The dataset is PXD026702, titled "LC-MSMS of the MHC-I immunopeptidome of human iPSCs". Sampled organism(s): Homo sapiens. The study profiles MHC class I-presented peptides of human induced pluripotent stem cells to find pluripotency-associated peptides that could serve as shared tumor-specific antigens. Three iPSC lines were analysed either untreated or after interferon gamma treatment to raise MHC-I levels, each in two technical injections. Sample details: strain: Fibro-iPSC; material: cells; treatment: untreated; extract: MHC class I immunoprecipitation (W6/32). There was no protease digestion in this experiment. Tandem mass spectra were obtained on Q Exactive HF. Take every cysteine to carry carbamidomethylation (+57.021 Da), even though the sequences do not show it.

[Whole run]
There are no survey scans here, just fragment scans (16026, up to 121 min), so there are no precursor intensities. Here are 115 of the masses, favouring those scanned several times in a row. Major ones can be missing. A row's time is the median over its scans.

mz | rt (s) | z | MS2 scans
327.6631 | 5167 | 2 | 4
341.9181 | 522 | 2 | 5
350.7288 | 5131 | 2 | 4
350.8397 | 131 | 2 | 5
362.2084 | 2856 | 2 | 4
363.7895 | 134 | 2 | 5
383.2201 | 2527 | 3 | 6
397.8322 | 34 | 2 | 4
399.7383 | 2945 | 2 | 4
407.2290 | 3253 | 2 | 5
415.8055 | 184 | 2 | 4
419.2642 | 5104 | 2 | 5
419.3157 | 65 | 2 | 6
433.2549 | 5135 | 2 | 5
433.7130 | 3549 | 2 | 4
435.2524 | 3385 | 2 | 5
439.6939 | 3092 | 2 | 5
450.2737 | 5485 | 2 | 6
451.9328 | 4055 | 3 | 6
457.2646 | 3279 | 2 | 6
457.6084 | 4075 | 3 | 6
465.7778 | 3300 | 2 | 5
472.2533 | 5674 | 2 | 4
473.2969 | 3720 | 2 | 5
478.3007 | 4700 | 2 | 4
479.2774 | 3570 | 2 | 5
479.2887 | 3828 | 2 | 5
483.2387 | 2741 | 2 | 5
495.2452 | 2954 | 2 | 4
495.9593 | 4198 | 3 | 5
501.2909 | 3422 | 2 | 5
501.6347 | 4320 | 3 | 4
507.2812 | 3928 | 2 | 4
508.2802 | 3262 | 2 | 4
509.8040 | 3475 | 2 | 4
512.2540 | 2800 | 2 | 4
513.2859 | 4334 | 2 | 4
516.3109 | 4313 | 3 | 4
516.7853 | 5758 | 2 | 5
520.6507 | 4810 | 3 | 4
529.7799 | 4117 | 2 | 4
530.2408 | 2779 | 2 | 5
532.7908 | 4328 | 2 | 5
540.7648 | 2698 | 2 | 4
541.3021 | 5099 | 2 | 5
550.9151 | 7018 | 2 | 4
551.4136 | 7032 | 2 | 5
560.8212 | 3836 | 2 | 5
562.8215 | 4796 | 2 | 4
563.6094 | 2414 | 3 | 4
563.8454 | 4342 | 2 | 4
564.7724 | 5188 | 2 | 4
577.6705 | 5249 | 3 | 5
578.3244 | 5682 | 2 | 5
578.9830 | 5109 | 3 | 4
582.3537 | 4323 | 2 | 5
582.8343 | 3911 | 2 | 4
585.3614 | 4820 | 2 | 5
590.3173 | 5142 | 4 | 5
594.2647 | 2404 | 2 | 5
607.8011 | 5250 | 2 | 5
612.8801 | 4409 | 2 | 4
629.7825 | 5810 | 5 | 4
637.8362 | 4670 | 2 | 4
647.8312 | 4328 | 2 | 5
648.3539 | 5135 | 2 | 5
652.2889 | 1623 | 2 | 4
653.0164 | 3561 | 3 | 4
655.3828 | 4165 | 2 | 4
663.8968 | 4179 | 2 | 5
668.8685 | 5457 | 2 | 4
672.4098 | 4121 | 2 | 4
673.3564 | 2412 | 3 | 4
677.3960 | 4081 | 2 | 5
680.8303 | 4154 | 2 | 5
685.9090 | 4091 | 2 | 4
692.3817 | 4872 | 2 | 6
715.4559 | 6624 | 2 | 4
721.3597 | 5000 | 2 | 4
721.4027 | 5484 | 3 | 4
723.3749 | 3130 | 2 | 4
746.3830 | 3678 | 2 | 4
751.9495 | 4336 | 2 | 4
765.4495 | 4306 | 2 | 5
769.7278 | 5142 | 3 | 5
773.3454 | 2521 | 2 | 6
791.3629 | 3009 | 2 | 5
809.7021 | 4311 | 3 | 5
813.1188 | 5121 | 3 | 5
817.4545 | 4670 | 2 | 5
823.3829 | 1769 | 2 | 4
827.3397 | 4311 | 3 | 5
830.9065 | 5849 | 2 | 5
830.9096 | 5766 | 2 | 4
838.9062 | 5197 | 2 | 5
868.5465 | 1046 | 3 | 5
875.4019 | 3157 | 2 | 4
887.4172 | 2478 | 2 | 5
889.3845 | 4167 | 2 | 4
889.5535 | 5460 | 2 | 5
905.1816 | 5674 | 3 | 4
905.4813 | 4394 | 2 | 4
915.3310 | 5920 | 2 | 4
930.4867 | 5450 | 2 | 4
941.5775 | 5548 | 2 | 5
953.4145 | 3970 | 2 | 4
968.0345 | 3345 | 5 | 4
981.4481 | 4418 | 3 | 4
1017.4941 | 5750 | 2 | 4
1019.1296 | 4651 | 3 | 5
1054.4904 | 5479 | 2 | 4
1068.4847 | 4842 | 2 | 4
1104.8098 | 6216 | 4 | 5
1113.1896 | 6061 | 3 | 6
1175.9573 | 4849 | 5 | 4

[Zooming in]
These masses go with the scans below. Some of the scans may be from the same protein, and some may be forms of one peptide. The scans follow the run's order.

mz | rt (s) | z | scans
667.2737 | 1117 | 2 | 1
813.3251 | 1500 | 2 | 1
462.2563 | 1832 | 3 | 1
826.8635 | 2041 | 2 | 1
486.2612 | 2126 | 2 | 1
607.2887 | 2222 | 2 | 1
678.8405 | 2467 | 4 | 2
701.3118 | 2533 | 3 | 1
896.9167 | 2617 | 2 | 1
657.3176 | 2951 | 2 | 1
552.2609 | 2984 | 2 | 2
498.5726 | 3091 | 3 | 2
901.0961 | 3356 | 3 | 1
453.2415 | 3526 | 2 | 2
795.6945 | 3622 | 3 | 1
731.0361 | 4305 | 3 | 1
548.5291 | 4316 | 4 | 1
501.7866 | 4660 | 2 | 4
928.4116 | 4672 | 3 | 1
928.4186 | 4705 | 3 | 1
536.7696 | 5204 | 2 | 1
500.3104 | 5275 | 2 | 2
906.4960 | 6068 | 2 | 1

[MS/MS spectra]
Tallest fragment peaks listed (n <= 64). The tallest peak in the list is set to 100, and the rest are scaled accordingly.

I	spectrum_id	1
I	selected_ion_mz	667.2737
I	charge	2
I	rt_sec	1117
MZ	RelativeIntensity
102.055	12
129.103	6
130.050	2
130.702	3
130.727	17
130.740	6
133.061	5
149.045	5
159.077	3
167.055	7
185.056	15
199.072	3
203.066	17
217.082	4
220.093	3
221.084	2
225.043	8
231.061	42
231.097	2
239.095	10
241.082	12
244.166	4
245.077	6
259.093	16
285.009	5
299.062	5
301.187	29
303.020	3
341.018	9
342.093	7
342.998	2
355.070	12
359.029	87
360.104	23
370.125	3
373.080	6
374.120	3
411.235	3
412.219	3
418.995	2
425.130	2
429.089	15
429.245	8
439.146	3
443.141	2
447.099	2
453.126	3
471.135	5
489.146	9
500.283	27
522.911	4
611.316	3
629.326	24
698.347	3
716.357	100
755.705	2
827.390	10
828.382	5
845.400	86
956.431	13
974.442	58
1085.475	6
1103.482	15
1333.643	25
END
Assignment: DDEEESEAQGPK
Match probability: 0.99
Peak identities:
102.055 E immonium
129.103 y1-H2O
199.072 int. ES-H2O
203.066 a2
217.082 int. ES
231.061 b2
231.097 int. EE-CO
241.082 int. EE-H2O
244.166 y2
245.077 int. DE
259.093 int. EE
301.187 y3
342.093 b3-H2O
360.104 b3
374.120 int. DEE
411.235 y4-H2O
412.219 y4-NH3
429.245 y4
471.135 b4-H2O
489.146 b4
500.283 y5
611.316 y6-H2O
629.326 y6
698.347 y7-H2O
716.357 y7
827.390 y8-H2O
845.400 y8
956.431 y9-H2O
974.442 y9
1085.475 y10-H2O
1103.482 y10

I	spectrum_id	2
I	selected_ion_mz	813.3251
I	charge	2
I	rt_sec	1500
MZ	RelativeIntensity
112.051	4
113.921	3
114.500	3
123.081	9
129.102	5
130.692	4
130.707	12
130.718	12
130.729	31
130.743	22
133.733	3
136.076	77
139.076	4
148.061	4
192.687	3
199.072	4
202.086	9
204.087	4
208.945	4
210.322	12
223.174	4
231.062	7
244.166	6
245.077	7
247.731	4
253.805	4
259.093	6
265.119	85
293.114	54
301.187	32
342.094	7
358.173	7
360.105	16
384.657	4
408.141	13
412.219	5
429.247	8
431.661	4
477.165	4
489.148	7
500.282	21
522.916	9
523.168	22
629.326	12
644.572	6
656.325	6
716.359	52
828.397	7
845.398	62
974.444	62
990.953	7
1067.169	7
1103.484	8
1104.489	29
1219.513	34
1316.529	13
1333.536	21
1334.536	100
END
Relative to scan 1, this peptide measures about 292.10 Da heavier. Shared peaks include that scan's y3, y4, y5, y6, y7, y8, y9 and y10. Moved by the same mass: that scan's b2 to 523.168 (b4 here).
Assignment: YEDDEEESEAQGPK
Match probability: 0.99
Peak identities:
129.102 y1-H2O
136.076 Y immonium
231.062 int. DD
244.166 y2
245.077 int. ED
259.093 int. EE
265.119 a2
293.114 b2
301.187 y3
342.094 int. EDD-H2O
360.105 int. EDD
408.141 b3
412.219 y4-NH3
429.247 y4
489.148 int. EDDE
500.282 y5
523.168 b4
629.326 y6
716.359 y7
845.398 y8
974.444 y9
1103.484 y10
1333.536 y12

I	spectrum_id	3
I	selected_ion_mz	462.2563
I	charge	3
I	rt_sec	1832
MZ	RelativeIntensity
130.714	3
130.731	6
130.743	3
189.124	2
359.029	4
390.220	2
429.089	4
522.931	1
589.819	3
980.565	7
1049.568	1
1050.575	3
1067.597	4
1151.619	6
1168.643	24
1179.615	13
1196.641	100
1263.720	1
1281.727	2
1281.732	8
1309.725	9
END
Assignment: KERVVRPDSELG
Match probability: 0.90
Peak identities:
189.124 y2
589.819 b10-H2O 2+
980.565 b8
1050.575 b9-NH3
1067.597 b9
1168.643 a10
1179.615 b10-NH3
1196.641 b10
1281.732 a11
1309.725 b11

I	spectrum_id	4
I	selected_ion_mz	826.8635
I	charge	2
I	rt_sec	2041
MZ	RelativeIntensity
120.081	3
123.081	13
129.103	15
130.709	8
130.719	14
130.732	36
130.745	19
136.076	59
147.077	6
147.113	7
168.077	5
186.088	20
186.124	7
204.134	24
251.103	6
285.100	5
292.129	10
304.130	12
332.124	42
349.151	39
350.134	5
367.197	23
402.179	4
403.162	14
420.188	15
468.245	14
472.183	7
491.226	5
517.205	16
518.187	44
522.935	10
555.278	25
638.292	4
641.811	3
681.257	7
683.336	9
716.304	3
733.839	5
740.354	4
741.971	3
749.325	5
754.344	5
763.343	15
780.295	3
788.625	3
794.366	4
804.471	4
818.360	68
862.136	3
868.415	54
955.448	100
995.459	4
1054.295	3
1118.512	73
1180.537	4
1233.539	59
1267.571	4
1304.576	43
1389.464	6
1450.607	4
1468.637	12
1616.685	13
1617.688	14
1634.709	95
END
Assignment: QGYADYSGQQSTYGK
Match probability: 0.99
Peak identities:
129.103 y1-H2O
136.076 Y immonium
147.113 y1
168.077 b2-H2O
186.088 b2
186.124 y2-H2O
204.134 y2
251.103 int. YS
292.129 int. GYA
332.124 b3-NH3
349.151 b3
350.134 int. YAD
367.197 y3
402.179 b4-H2O
403.162 b4-NH3
420.188 b4
468.245 y4
517.205 b5-H2O
518.187 b5-NH3
555.278 y5
681.257 b6-NH3
683.336 y6
794.366 y7-NH3
868.415 y8
955.448 y9
1118.512 y10
1233.539 y11
1304.576 y12
1450.607 y13-NH3

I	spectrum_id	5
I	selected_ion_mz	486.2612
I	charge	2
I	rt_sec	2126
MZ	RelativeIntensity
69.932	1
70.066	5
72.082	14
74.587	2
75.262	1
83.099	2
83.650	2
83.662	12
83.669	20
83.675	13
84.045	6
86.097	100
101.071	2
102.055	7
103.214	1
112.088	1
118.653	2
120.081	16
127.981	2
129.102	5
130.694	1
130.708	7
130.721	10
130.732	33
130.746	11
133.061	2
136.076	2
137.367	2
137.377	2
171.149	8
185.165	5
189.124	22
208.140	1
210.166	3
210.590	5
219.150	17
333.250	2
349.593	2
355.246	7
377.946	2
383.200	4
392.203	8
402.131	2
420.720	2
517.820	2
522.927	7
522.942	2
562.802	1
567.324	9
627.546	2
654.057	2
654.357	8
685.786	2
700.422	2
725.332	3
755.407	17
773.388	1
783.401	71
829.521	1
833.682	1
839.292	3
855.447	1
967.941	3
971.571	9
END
Against scan 3, this peptide measures about 413.24 Da lighter. The peaks in common include scan 3's y2. Moved by the same mass: scan 3's b8 to 567.324 (b5 here), b9 to 654.357 (b6 here), b10 to 783.401 (b7 here).
Assignment: VVRPDSELG
Match probability: 0.98
Peak identities:
70.066 P immonium
72.082 V immonium
84.045 E-H2O immonium
86.097 L/I immonium
102.055 E immonium
112.088 R-NH3 immonium
171.149 a2
189.124 y2
355.246 b3
383.200 b7-H2O 2+
392.203 b7 2+
567.324 b5
654.357 b6
755.407 a7
773.388 y7
783.401 b7

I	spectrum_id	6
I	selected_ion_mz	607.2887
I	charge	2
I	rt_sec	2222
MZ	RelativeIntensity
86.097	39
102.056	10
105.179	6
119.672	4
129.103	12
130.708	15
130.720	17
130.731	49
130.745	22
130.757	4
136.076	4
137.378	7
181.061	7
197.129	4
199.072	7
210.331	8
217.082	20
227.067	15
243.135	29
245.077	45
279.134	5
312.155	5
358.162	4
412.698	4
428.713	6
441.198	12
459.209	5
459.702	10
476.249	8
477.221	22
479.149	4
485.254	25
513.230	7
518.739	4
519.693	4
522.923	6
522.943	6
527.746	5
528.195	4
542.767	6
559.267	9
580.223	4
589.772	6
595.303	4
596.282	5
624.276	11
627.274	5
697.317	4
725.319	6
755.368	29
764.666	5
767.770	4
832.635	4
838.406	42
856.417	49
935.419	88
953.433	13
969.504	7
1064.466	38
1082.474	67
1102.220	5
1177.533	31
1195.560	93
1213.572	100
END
Assignment: EDLTKNHDEL
Match probability: 0.99
Peak identities:
86.097 L/I immonium
102.056 a1
217.082 a2
227.067 b2-H2O
243.135 y2-H2O
245.077 b2
358.162 b3
428.713 y7 2+
441.198 b4-H2O
459.209 b4
476.249 y8-H2O 2+
477.221 b8 2+
485.254 y8 2+
513.230 y4
542.767 y9 2+
627.274 y5
755.368 y6
838.406 b7
856.417 y7
935.419 b8-H2O
953.433 b8
969.504 y8
1064.466 b9-H2O
1082.474 b9
1213.572 prec

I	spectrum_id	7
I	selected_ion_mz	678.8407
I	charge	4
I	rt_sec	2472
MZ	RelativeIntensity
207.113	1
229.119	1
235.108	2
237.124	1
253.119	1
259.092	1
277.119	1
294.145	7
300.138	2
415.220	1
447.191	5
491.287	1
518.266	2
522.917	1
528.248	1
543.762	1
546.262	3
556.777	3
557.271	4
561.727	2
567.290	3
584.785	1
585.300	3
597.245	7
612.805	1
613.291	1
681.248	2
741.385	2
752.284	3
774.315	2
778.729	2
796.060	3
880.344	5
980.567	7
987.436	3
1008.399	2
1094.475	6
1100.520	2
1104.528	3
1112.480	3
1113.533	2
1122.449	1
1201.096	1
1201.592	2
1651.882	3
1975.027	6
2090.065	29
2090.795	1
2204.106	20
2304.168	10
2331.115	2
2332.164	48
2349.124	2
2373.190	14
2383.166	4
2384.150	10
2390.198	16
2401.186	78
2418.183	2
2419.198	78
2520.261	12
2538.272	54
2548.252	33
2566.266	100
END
Assignment: KERVVRPDSELGERPPEDNQSFQ
Match probability: 0.90
Peak identities:
207.113 int. SF-CO
235.108 int. SF
277.119 y2-NH3
294.145 y2
980.567 b8
1100.520 y19 2+
1201.096 b21-H2O 2+
1201.592 b21-NH3 2+
1651.882 b14
1975.027 b17
2090.065 b18
2204.106 b19
2304.168 a20
2332.164 b20
2401.186 b21-H2O
2419.198 b21
2538.272 a22
2548.252 b22-H2O
2566.266 b22
Probably mixed in: EELGRPGEEDLD [z=2] - b2 259.092, b5 585.300, y7 774.315, y9 987.436, b10 1112.480

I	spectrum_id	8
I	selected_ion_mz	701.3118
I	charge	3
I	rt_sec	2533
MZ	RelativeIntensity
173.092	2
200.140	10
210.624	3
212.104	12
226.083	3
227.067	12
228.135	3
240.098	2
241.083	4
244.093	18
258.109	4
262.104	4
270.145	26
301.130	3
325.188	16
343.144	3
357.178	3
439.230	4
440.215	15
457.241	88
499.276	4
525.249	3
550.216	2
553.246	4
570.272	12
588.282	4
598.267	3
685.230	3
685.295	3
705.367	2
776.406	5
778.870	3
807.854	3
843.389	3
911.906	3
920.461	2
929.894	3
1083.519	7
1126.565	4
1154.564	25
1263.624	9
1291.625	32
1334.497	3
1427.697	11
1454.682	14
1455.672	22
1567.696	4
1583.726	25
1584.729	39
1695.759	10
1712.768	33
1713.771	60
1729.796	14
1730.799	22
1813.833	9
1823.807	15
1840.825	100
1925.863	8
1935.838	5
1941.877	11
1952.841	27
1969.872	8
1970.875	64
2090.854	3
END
Assignment: NLGRTYASGYAHYEEQEN
Match probability: 0.99
Peak identities:
200.140 a2
228.135 b2
240.098 int. EQ-H2O
244.093 y2-H2O
258.109 int. EQ
262.104 y2
301.130 int. HY
550.216 int. YEEQ
705.367 b6
776.406 b7
911.906 b16-H2O 2+
920.461 b9
1083.519 b10
1126.565 a11
1154.564 b11
1263.624 a12
1291.625 b12
1454.682 b13
1583.726 b14
1584.729 b14 isotope
1695.759 b15-NH3
1712.768 b15
1713.771 b15 isotope
1823.807 b16-NH3
1840.825 b16
1941.877 a17
1952.841 b17-NH3
1969.872 b17
1970.875 y17-NH3

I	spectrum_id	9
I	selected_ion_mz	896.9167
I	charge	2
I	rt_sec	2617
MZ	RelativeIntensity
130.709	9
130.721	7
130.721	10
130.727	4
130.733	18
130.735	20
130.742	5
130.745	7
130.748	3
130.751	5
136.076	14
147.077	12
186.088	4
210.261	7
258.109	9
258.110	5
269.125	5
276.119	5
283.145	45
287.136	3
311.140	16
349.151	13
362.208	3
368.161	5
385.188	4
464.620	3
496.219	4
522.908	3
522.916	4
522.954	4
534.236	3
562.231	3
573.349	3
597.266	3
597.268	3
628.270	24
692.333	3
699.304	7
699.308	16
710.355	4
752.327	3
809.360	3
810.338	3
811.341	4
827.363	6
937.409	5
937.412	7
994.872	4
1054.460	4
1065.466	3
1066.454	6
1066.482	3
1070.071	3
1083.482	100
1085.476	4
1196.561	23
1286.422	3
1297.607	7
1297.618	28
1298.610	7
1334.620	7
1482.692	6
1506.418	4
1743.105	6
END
Assignment: FYGQTLGQAQAHSQEQ
Match probability: 0.99
Peak identities:
136.076 Y immonium
147.077 y1
186.088 int. GQ
258.109 y2-H2O
269.125 int. GQT-H2O
276.119 y2
283.145 a2
287.136 int. GQT
311.140 b2
349.151 int. YGQ
368.161 b3
496.219 b4
597.266 b5
628.270 y5
692.333 b6-H2O
699.304 y6
710.355 b6
809.360 y7-H2O
810.338 y7-NH3
827.363 y7
1065.466 y10-H2O
1066.454 y10-NH3
1083.482 y10
1196.561 y11
1297.618 y12
1298.610 y12 isotope
1482.692 y14

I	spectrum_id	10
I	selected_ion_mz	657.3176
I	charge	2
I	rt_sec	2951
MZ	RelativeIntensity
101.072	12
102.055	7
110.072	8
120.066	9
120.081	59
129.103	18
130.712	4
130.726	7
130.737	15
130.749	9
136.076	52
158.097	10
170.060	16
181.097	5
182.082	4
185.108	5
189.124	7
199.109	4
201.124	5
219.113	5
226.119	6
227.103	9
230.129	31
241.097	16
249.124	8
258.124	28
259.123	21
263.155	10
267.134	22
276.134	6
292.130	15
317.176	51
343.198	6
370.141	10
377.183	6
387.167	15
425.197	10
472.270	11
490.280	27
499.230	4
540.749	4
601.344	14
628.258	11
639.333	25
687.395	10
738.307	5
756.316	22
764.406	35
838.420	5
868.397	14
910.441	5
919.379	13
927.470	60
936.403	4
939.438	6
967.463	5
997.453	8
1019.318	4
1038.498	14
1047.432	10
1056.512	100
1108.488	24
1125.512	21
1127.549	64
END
Assignment: WAEYYRQQVA
Match probability: 0.99
Peak identities:
101.072 Q immonium
102.055 E immonium
136.076 Y immonium
189.124 y2
230.129 a2
258.124 b2
387.167 b3
499.230 b7 2+
601.344 y5
764.406 y6
910.441 y7-NH3
927.470 y7
997.453 b7
1038.498 y8-H2O
1056.512 y8
1108.488 b8-NH3
1125.512 b8
1127.549 y9
Probably mixed in: AGPESDAQYQFT [z=2] - y1 120.066, b3 226.119, y2 267.134, b7 628.258, b8 756.316, b9 919.379, b10 1047.432

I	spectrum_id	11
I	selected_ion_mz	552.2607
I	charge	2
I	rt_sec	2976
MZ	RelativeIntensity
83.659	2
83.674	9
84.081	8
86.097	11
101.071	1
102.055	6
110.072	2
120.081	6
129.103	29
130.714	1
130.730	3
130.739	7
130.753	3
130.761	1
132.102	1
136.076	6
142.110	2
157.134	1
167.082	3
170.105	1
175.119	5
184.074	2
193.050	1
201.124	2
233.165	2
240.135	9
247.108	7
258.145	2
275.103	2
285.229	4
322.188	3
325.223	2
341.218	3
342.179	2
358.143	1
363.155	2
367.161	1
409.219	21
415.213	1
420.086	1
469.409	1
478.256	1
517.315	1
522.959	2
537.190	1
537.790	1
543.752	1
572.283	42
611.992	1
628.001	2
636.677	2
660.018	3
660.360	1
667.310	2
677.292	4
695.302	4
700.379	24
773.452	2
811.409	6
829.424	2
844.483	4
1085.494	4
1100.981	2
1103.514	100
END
Assignment: (pyro)-QYEKYSFR
Match probability: 0.99
Peak identities:
84.081 K-NH3 immonium
101.071 Q immonium
102.055 E immonium
120.081 F immonium
136.076 Y immonium
175.119 y1
247.108 a2
275.103 b2
322.188 y2
342.179 y5-NH3 2+
409.219 y3
415.213 y6 2+
543.752 prec-NH3 2+
572.283 y4
667.310 a5
677.292 b5-H2O
695.302 b5
700.379 y5
811.409 y6-H2O
829.424 y6
1103.514 prec

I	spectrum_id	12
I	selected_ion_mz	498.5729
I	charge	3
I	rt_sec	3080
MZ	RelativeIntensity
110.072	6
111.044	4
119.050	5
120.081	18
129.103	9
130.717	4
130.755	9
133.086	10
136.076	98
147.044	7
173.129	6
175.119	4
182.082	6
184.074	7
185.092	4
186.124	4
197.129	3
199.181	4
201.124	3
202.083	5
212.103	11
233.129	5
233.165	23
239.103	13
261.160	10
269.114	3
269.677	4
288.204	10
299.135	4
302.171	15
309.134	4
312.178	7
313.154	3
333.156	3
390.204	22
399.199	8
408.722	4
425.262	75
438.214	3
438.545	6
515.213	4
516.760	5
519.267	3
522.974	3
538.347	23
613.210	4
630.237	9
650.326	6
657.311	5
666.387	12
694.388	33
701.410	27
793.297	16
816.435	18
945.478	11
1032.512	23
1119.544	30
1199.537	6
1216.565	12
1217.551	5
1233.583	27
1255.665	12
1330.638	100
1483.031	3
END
Assignment: YPNSSEDYIHRI
Match probability: 0.99
Peak identities:
110.072 H immonium
136.076 Y immonium
184.074 int. NS-H2O
202.083 int. NS
212.103 int. PN
233.129 a2
269.677 y4 2+
288.204 y2
299.135 int. PNS
408.722 y6 2+
425.262 y3
515.213 int. PNSSE
516.760 y8 2+
538.347 y4
630.237 int. PNSSED
657.311 y11-NH3 2+
701.410 y5
793.297 b7
816.435 y6
945.478 y7
1032.512 y8
1119.544 y9
1216.565 y10-NH3
1233.583 y10
1330.638 y11

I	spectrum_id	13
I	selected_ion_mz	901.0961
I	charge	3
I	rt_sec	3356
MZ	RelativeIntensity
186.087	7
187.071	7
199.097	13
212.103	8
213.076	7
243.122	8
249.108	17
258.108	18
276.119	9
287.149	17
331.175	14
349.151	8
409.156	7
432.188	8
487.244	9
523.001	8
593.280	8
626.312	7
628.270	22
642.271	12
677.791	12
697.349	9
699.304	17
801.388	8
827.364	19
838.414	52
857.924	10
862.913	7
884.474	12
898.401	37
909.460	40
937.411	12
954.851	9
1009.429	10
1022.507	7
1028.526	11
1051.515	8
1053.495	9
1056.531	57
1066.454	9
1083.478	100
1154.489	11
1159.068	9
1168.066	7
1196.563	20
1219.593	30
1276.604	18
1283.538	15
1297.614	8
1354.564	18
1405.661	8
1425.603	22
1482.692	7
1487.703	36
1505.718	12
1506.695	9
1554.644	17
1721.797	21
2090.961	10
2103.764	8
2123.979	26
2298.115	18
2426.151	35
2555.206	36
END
Compared with scan 9, the neutral mass is about 908.45 Da heavier. Shared peaks include scan 9's y2, y5, y6, y7, y10, y11, y12 and y14. Shifted by that mass: that scan's b2 to 1219.593 (b9 here), b3 to 1276.604 (b10 here), b5 to 1505.718 (b12 here).
Assignment: YYRQQVAFYGQTLGQAQAHSQEQ
Match probability: 0.99
Peak identities:
186.087 int. GQ
258.108 y2-H2O
276.119 y2
349.151 int. YGQ
593.280 b4-H2O
628.270 y5
699.304 y6
801.388 b13-NH3 2+
827.364 y7
838.414 b6
898.401 y8
909.460 b7
1009.429 y9-NH3
1028.526 a8
1056.531 b8
1066.454 y10-NH3
1083.478 y10
1196.563 y11
1219.593 b9
1276.604 b10
1297.614 y12
1482.692 y14
1487.703 b12-H2O
1505.718 b12
2090.961 y19
2298.115 b20
2426.151 b21
2555.206 b22

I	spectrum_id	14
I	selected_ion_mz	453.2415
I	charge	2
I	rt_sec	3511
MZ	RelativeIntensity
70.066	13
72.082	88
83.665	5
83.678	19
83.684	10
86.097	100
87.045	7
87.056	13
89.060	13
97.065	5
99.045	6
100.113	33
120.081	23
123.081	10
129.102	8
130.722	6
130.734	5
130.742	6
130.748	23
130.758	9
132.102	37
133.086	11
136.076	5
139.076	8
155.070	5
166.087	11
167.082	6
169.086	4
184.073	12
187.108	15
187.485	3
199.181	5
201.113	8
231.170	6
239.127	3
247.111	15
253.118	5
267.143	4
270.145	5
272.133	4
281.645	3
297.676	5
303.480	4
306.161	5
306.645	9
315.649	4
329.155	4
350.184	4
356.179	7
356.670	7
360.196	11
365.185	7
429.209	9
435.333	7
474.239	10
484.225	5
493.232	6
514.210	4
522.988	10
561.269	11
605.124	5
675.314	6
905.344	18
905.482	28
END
Assignment: VM(ox)LNSNVL
Match probability: 0.95
Peak identities:
72.082 V immonium
86.097 L/I immonium
87.056 N immonium
132.102 y1
231.170 y2
247.111 b2
360.196 b3
429.209 int. LNSN
474.239 b4
561.269 b5
675.314 b6
905.482 prec

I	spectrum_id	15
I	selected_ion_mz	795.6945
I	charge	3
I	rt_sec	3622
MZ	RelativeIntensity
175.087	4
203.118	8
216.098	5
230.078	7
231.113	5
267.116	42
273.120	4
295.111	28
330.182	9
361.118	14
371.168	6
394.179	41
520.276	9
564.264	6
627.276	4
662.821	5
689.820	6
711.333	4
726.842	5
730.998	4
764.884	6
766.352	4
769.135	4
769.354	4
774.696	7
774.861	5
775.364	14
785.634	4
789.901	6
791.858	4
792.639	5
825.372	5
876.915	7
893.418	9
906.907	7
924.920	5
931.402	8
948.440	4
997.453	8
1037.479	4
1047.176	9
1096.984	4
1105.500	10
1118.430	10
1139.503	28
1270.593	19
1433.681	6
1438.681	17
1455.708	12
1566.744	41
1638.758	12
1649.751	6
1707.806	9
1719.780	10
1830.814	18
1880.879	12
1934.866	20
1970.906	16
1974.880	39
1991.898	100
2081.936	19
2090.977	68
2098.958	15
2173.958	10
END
Assignment: M(ox)FVGSQATNYGEDLTKNHDEL
Match probability: 0.90
Peak identities:
216.098 int. SQ
231.113 b2-CH4SO
267.116 a2
273.120 int. GSQ
295.111 b2
330.182 b3-CH4SO
394.179 b3
627.276 y5
1037.479 y19-NH3 2+
1270.593 y11
1719.780 y15
1830.814 y16-NH3
1934.866 y17
1974.880 y18-NH3
1991.898 y18
2090.977 y19

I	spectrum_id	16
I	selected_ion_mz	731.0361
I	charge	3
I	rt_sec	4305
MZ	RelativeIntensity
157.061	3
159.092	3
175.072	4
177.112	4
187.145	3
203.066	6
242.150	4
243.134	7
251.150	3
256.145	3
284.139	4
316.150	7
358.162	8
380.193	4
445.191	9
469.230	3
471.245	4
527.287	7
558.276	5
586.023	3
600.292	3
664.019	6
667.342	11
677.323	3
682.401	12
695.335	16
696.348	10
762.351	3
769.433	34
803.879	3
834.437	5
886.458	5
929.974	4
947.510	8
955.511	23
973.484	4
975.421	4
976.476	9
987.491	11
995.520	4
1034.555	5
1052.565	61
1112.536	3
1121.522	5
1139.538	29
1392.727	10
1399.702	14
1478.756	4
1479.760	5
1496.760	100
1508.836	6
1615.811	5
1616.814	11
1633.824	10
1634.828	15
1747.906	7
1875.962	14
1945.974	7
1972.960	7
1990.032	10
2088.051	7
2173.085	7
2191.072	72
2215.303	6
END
Assignment: SDLELHPPSYPWSHRGLLS
Match probability: 0.99
Peak identities:
159.092 W immonium
175.072 a2
203.066 b2
243.134 int. LE
251.150 int. LH
256.145 int. PW-CO
284.139 int. PW
316.150 b3
358.162 int. DLE
380.193 int. ELH
445.191 b4
471.245 int. DLEL
558.276 b5
667.342 a6
677.323 b6-H2O
682.401 y6
695.335 b6
769.433 y7
929.974 y16-NH3 2+
955.511 y8
976.476 b9
1034.555 y9-H2O
1052.565 y9
1121.522 b10-H2O
1139.538 b10
1399.702 y12
1478.756 y13-H2O
1479.760 y13-H2O isotope
1496.760 y13
1615.811 y14-H2O
1616.814 y14-NH3
1633.824 y14
1634.828 y14 isotope
1875.962 y16
1972.960 b17

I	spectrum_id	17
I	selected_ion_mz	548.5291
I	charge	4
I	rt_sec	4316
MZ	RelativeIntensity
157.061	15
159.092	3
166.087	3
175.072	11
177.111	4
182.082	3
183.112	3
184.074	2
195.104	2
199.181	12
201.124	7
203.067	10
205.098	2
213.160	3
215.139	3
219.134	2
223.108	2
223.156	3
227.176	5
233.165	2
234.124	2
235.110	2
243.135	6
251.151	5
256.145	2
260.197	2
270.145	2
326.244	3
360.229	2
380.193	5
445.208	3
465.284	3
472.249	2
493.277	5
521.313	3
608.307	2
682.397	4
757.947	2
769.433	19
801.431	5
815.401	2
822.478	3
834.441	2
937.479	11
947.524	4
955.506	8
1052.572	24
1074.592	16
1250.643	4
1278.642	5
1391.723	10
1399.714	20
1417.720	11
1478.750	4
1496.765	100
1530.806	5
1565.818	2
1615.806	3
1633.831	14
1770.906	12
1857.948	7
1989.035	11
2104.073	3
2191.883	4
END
Same neutral mass as scan 16, at another charge and at about the same time. The peaks in common include scan 16's b2, y6, y7, y8, y9, y12, y13 and y14.
Assignment: SDLELHPPSYPWSHRGLLS
Match probability: 0.99
Peak identities:
159.092 W immonium
175.072 a2
199.181 int. LL-CO
201.124 y2-H2O
203.067 b2
215.139 int. LE-CO
219.134 y2
223.156 int. LH-CO
227.176 int. LL
243.135 int. LE
251.151 int. LH
380.193 int. ELH
445.208 int. PPSY
493.277 int. LELH
682.397 y6
769.433 y7
955.506 y8
1052.572 y9
1399.714 y12
1478.750 y13-H2O
1496.765 y13
1615.806 y14-H2O
1633.831 y14
1857.948 y16-H2O
1989.035 y17
2104.073 y18

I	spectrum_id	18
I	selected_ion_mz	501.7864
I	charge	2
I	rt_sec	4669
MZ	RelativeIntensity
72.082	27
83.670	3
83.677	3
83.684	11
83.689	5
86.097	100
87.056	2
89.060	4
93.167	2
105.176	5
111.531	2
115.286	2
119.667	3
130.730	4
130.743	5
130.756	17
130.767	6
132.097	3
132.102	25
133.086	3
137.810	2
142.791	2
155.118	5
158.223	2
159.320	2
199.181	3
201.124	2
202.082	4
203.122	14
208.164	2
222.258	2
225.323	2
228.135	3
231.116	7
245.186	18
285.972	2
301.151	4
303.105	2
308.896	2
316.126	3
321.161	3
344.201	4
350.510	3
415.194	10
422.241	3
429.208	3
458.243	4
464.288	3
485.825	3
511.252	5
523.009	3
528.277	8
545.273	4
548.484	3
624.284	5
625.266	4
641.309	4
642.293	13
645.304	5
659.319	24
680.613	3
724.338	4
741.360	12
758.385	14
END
Assignment: VMLNSNVLL
Match probability: 0.99
Peak identities:
72.082 V immonium
86.097 L/I immonium
87.056 N immonium
132.102 y1
202.082 int. NS
203.122 a2
228.135 int. LN
231.116 b2
245.186 y2
301.151 int. SNV
316.126 int. NSN
344.201 b3
415.194 int. NSNV
429.208 int. LNSN
458.243 b4
545.273 b5
641.309 b6-H2O
642.293 b6-NH3
659.319 b6
741.360 b7-NH3
758.385 b7

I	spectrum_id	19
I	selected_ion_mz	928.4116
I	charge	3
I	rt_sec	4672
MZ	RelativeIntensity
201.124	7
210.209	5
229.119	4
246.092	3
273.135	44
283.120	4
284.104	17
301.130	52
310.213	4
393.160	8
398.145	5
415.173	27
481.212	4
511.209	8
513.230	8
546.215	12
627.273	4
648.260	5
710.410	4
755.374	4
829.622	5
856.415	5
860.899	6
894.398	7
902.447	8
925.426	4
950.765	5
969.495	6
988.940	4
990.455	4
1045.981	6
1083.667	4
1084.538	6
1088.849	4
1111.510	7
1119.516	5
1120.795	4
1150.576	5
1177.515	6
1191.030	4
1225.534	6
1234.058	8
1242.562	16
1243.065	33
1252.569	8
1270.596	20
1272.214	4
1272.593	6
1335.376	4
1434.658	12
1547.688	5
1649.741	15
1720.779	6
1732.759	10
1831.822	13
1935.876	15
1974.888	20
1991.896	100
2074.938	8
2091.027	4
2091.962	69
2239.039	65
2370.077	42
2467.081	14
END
Compared with scan 6, this peptide measures about 1569.65 Da heavier. Recurring here: scan 6's y4, y5, y6, y7 and y8.
Assignment: NWNMFVGSQATNYGEDLTKNHDEL
Match probability: 0.90
Peak identities:
201.124 int. DL-CO
229.119 int. DL
246.092 int. NM
273.135 a2
283.120 b2-H2O
284.104 b2-NH3
301.130 b2
393.160 int. NMF
398.145 b3-NH3
415.173 b3
513.230 y4
546.215 b4
627.273 y5
755.374 y6
856.415 y7
969.495 y8
1045.981 y19 2+
1084.538 y9
1119.516 y20 2+
1252.569 y11-H2O
1270.596 y11
1547.688 y13
1974.888 y18-NH3
1991.896 y18

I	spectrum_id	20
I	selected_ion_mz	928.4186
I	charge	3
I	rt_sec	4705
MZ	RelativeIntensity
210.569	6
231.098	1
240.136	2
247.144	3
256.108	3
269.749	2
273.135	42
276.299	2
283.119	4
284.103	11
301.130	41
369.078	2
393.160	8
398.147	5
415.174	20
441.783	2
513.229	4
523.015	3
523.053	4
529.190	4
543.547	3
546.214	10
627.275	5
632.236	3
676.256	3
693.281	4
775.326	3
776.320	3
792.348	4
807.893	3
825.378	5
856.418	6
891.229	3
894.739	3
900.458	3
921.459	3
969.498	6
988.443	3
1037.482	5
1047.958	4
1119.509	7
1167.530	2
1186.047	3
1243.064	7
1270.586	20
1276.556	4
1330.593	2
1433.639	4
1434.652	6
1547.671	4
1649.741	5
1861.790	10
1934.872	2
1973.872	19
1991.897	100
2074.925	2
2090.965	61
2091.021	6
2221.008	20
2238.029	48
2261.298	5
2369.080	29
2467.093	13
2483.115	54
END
Same precursor as scan 19. Shared peaks include that scan's y4, y5, y7, y8, y11, y13, y18 and y20 2+.
Assignment: NWNMFVGSQATNYGEDLTKNHDEL
Match probability: 0.99
Peak identities:
247.144 int. FV
273.135 a2
283.119 b2-H2O
284.103 b2-NH3
301.130 b2
393.160 int. NMF
398.147 b3-NH3
415.174 b3
513.229 y4
529.190 b4-NH3
546.214 b4
627.275 y5
676.256 b5-NH3
693.281 b5
775.326 b6-NH3
792.348 b6
856.418 y7
969.498 y8
1037.482 y19-NH3 2+
1119.509 y20 2+
1270.586 y11
1433.639 y12
1434.652 y12 isotope
1547.671 y13
1934.872 y17
1973.872 y18-H2O
1991.897 y18
2090.965 y19
2221.008 y20-NH3
2238.029 y20
2369.080 y21
2483.115 y22

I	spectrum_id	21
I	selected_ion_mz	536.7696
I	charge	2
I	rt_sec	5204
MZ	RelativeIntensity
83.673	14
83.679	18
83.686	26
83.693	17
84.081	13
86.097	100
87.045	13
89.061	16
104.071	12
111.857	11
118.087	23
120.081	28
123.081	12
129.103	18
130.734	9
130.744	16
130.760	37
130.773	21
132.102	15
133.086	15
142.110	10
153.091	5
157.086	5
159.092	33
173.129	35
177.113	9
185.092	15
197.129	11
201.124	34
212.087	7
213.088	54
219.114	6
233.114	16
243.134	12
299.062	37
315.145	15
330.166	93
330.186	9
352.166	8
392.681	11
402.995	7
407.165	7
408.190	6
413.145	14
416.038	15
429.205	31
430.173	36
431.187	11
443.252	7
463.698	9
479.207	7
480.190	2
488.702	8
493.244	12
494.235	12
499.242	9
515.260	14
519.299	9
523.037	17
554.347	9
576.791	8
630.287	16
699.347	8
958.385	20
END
Assignment: SLWQDIPDV
Match probability: 0.99
Peak identities:
86.097 L/I immonium
118.087 y1
159.092 W immonium
173.129 a2
201.124 b2
233.114 y2
330.166 y3
430.173 int. WQD
443.252 y4
515.260 b4
630.287 b5

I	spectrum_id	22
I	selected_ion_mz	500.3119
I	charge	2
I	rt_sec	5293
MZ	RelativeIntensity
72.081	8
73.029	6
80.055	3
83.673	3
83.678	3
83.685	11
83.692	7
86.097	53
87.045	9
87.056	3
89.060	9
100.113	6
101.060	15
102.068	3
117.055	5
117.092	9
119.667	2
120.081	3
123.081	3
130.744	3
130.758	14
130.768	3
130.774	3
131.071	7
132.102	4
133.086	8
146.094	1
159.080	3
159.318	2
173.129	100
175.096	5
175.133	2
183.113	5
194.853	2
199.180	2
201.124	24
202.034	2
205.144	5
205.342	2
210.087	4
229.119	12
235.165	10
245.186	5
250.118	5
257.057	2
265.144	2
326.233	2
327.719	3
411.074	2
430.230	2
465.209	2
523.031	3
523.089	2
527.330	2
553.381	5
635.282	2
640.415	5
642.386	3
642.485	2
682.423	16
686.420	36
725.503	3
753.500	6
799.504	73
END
Assignment: not identified

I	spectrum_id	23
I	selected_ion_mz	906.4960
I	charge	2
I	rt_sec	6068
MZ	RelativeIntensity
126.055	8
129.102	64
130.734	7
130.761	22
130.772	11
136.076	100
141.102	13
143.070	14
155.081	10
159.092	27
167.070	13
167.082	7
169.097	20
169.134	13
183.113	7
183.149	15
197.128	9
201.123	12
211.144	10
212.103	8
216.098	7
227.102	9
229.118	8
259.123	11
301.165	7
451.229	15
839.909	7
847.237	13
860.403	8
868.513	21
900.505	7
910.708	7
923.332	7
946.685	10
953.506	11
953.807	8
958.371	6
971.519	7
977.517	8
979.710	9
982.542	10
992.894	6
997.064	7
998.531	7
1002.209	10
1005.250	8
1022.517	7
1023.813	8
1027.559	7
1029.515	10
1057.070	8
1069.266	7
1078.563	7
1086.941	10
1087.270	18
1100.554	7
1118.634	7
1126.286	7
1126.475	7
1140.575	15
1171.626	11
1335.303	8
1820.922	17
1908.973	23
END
Assignment: unidentified

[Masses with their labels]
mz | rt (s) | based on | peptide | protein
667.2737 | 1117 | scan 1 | DDEEESEAQGPK | TUBB3
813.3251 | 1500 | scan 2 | YEDDEEESEAQGPK | TUBB3
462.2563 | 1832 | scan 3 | KERVVRPDSELG | RCN1
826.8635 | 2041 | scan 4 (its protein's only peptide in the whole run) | QGYADYSGQQSTYGK | HNRNPDL (rests on one peptide)
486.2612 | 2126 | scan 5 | VVRPDSELG | RCN1
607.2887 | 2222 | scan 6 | EDLTKNHDEL | RCN1
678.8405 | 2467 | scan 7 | KERVVRPDSELGERPPEDNQSFQ | RCN1
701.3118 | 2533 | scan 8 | NLGRTYASGYAHYEEQEN | ZNF330
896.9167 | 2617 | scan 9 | FYGQTLGQAQAHSQEQ | FUBP3
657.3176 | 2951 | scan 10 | WAEYYRQQVA | FUBP3
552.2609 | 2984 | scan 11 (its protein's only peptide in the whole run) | (pyro)-QYEKYSFR | P3H4 (rests on one peptide)
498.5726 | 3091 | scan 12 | YPNSSEDYIHRI | DDX5
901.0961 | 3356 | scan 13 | YYRQQVAFYGQTLGQAQAHSQEQ | FUBP3
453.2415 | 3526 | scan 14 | VM(ox)LNSNVL | NLGN4X (or a close relative)
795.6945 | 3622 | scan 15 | M(ox)FVGSQATNYGEDLTKNHDEL | RCN1
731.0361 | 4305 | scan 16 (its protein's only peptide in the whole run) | SDLELHPPSYPWSHRGLLS | CYC1 (rests on one peptide)
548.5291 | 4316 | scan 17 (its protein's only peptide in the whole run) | SDLELHPPSYPWSHRGLLS | CYC1 (rests on one peptide)
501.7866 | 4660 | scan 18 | VMLNSNVLL | NLGN4X (or a close relative)
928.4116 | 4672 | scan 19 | NWNMFVGSQATNYGEDLTKNHDEL | RCN1
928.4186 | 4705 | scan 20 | NWNMFVGSQATNYGEDLTKNHDEL | RCN1
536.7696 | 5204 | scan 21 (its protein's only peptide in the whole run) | SLWQDIPDV | ARHGEF19 (rests on one peptide)
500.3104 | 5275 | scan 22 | no label | -
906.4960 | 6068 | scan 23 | no label | -

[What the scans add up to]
- Scans 1 and 2: 2 peptides of Tubulin beta-3 chain (TUBB3, Q13509). These scans cover residues 437-450 of its 450 residues.
- Scans 3, 5, 6, 7, 15, 19 and 20: 6 peptides of Reticulocalbin-1 (RCN1, Q15293). These scans cover residues 35-57 and 308-331 of its 331 residues.
- Scans 9, 10 and 13: 3 peptides of Far upstream element-binding protein 3 (FUBP3, Q96I24). These scans cover residues 547-572 of its 572 residues.
- Scans 14 and 18: 2 peptides of Neuroligin-4, X-linked (NLGN4X, Q8N0W4). These scans cover residues 19-27 of its 816 residues. Each could also come from a close relative.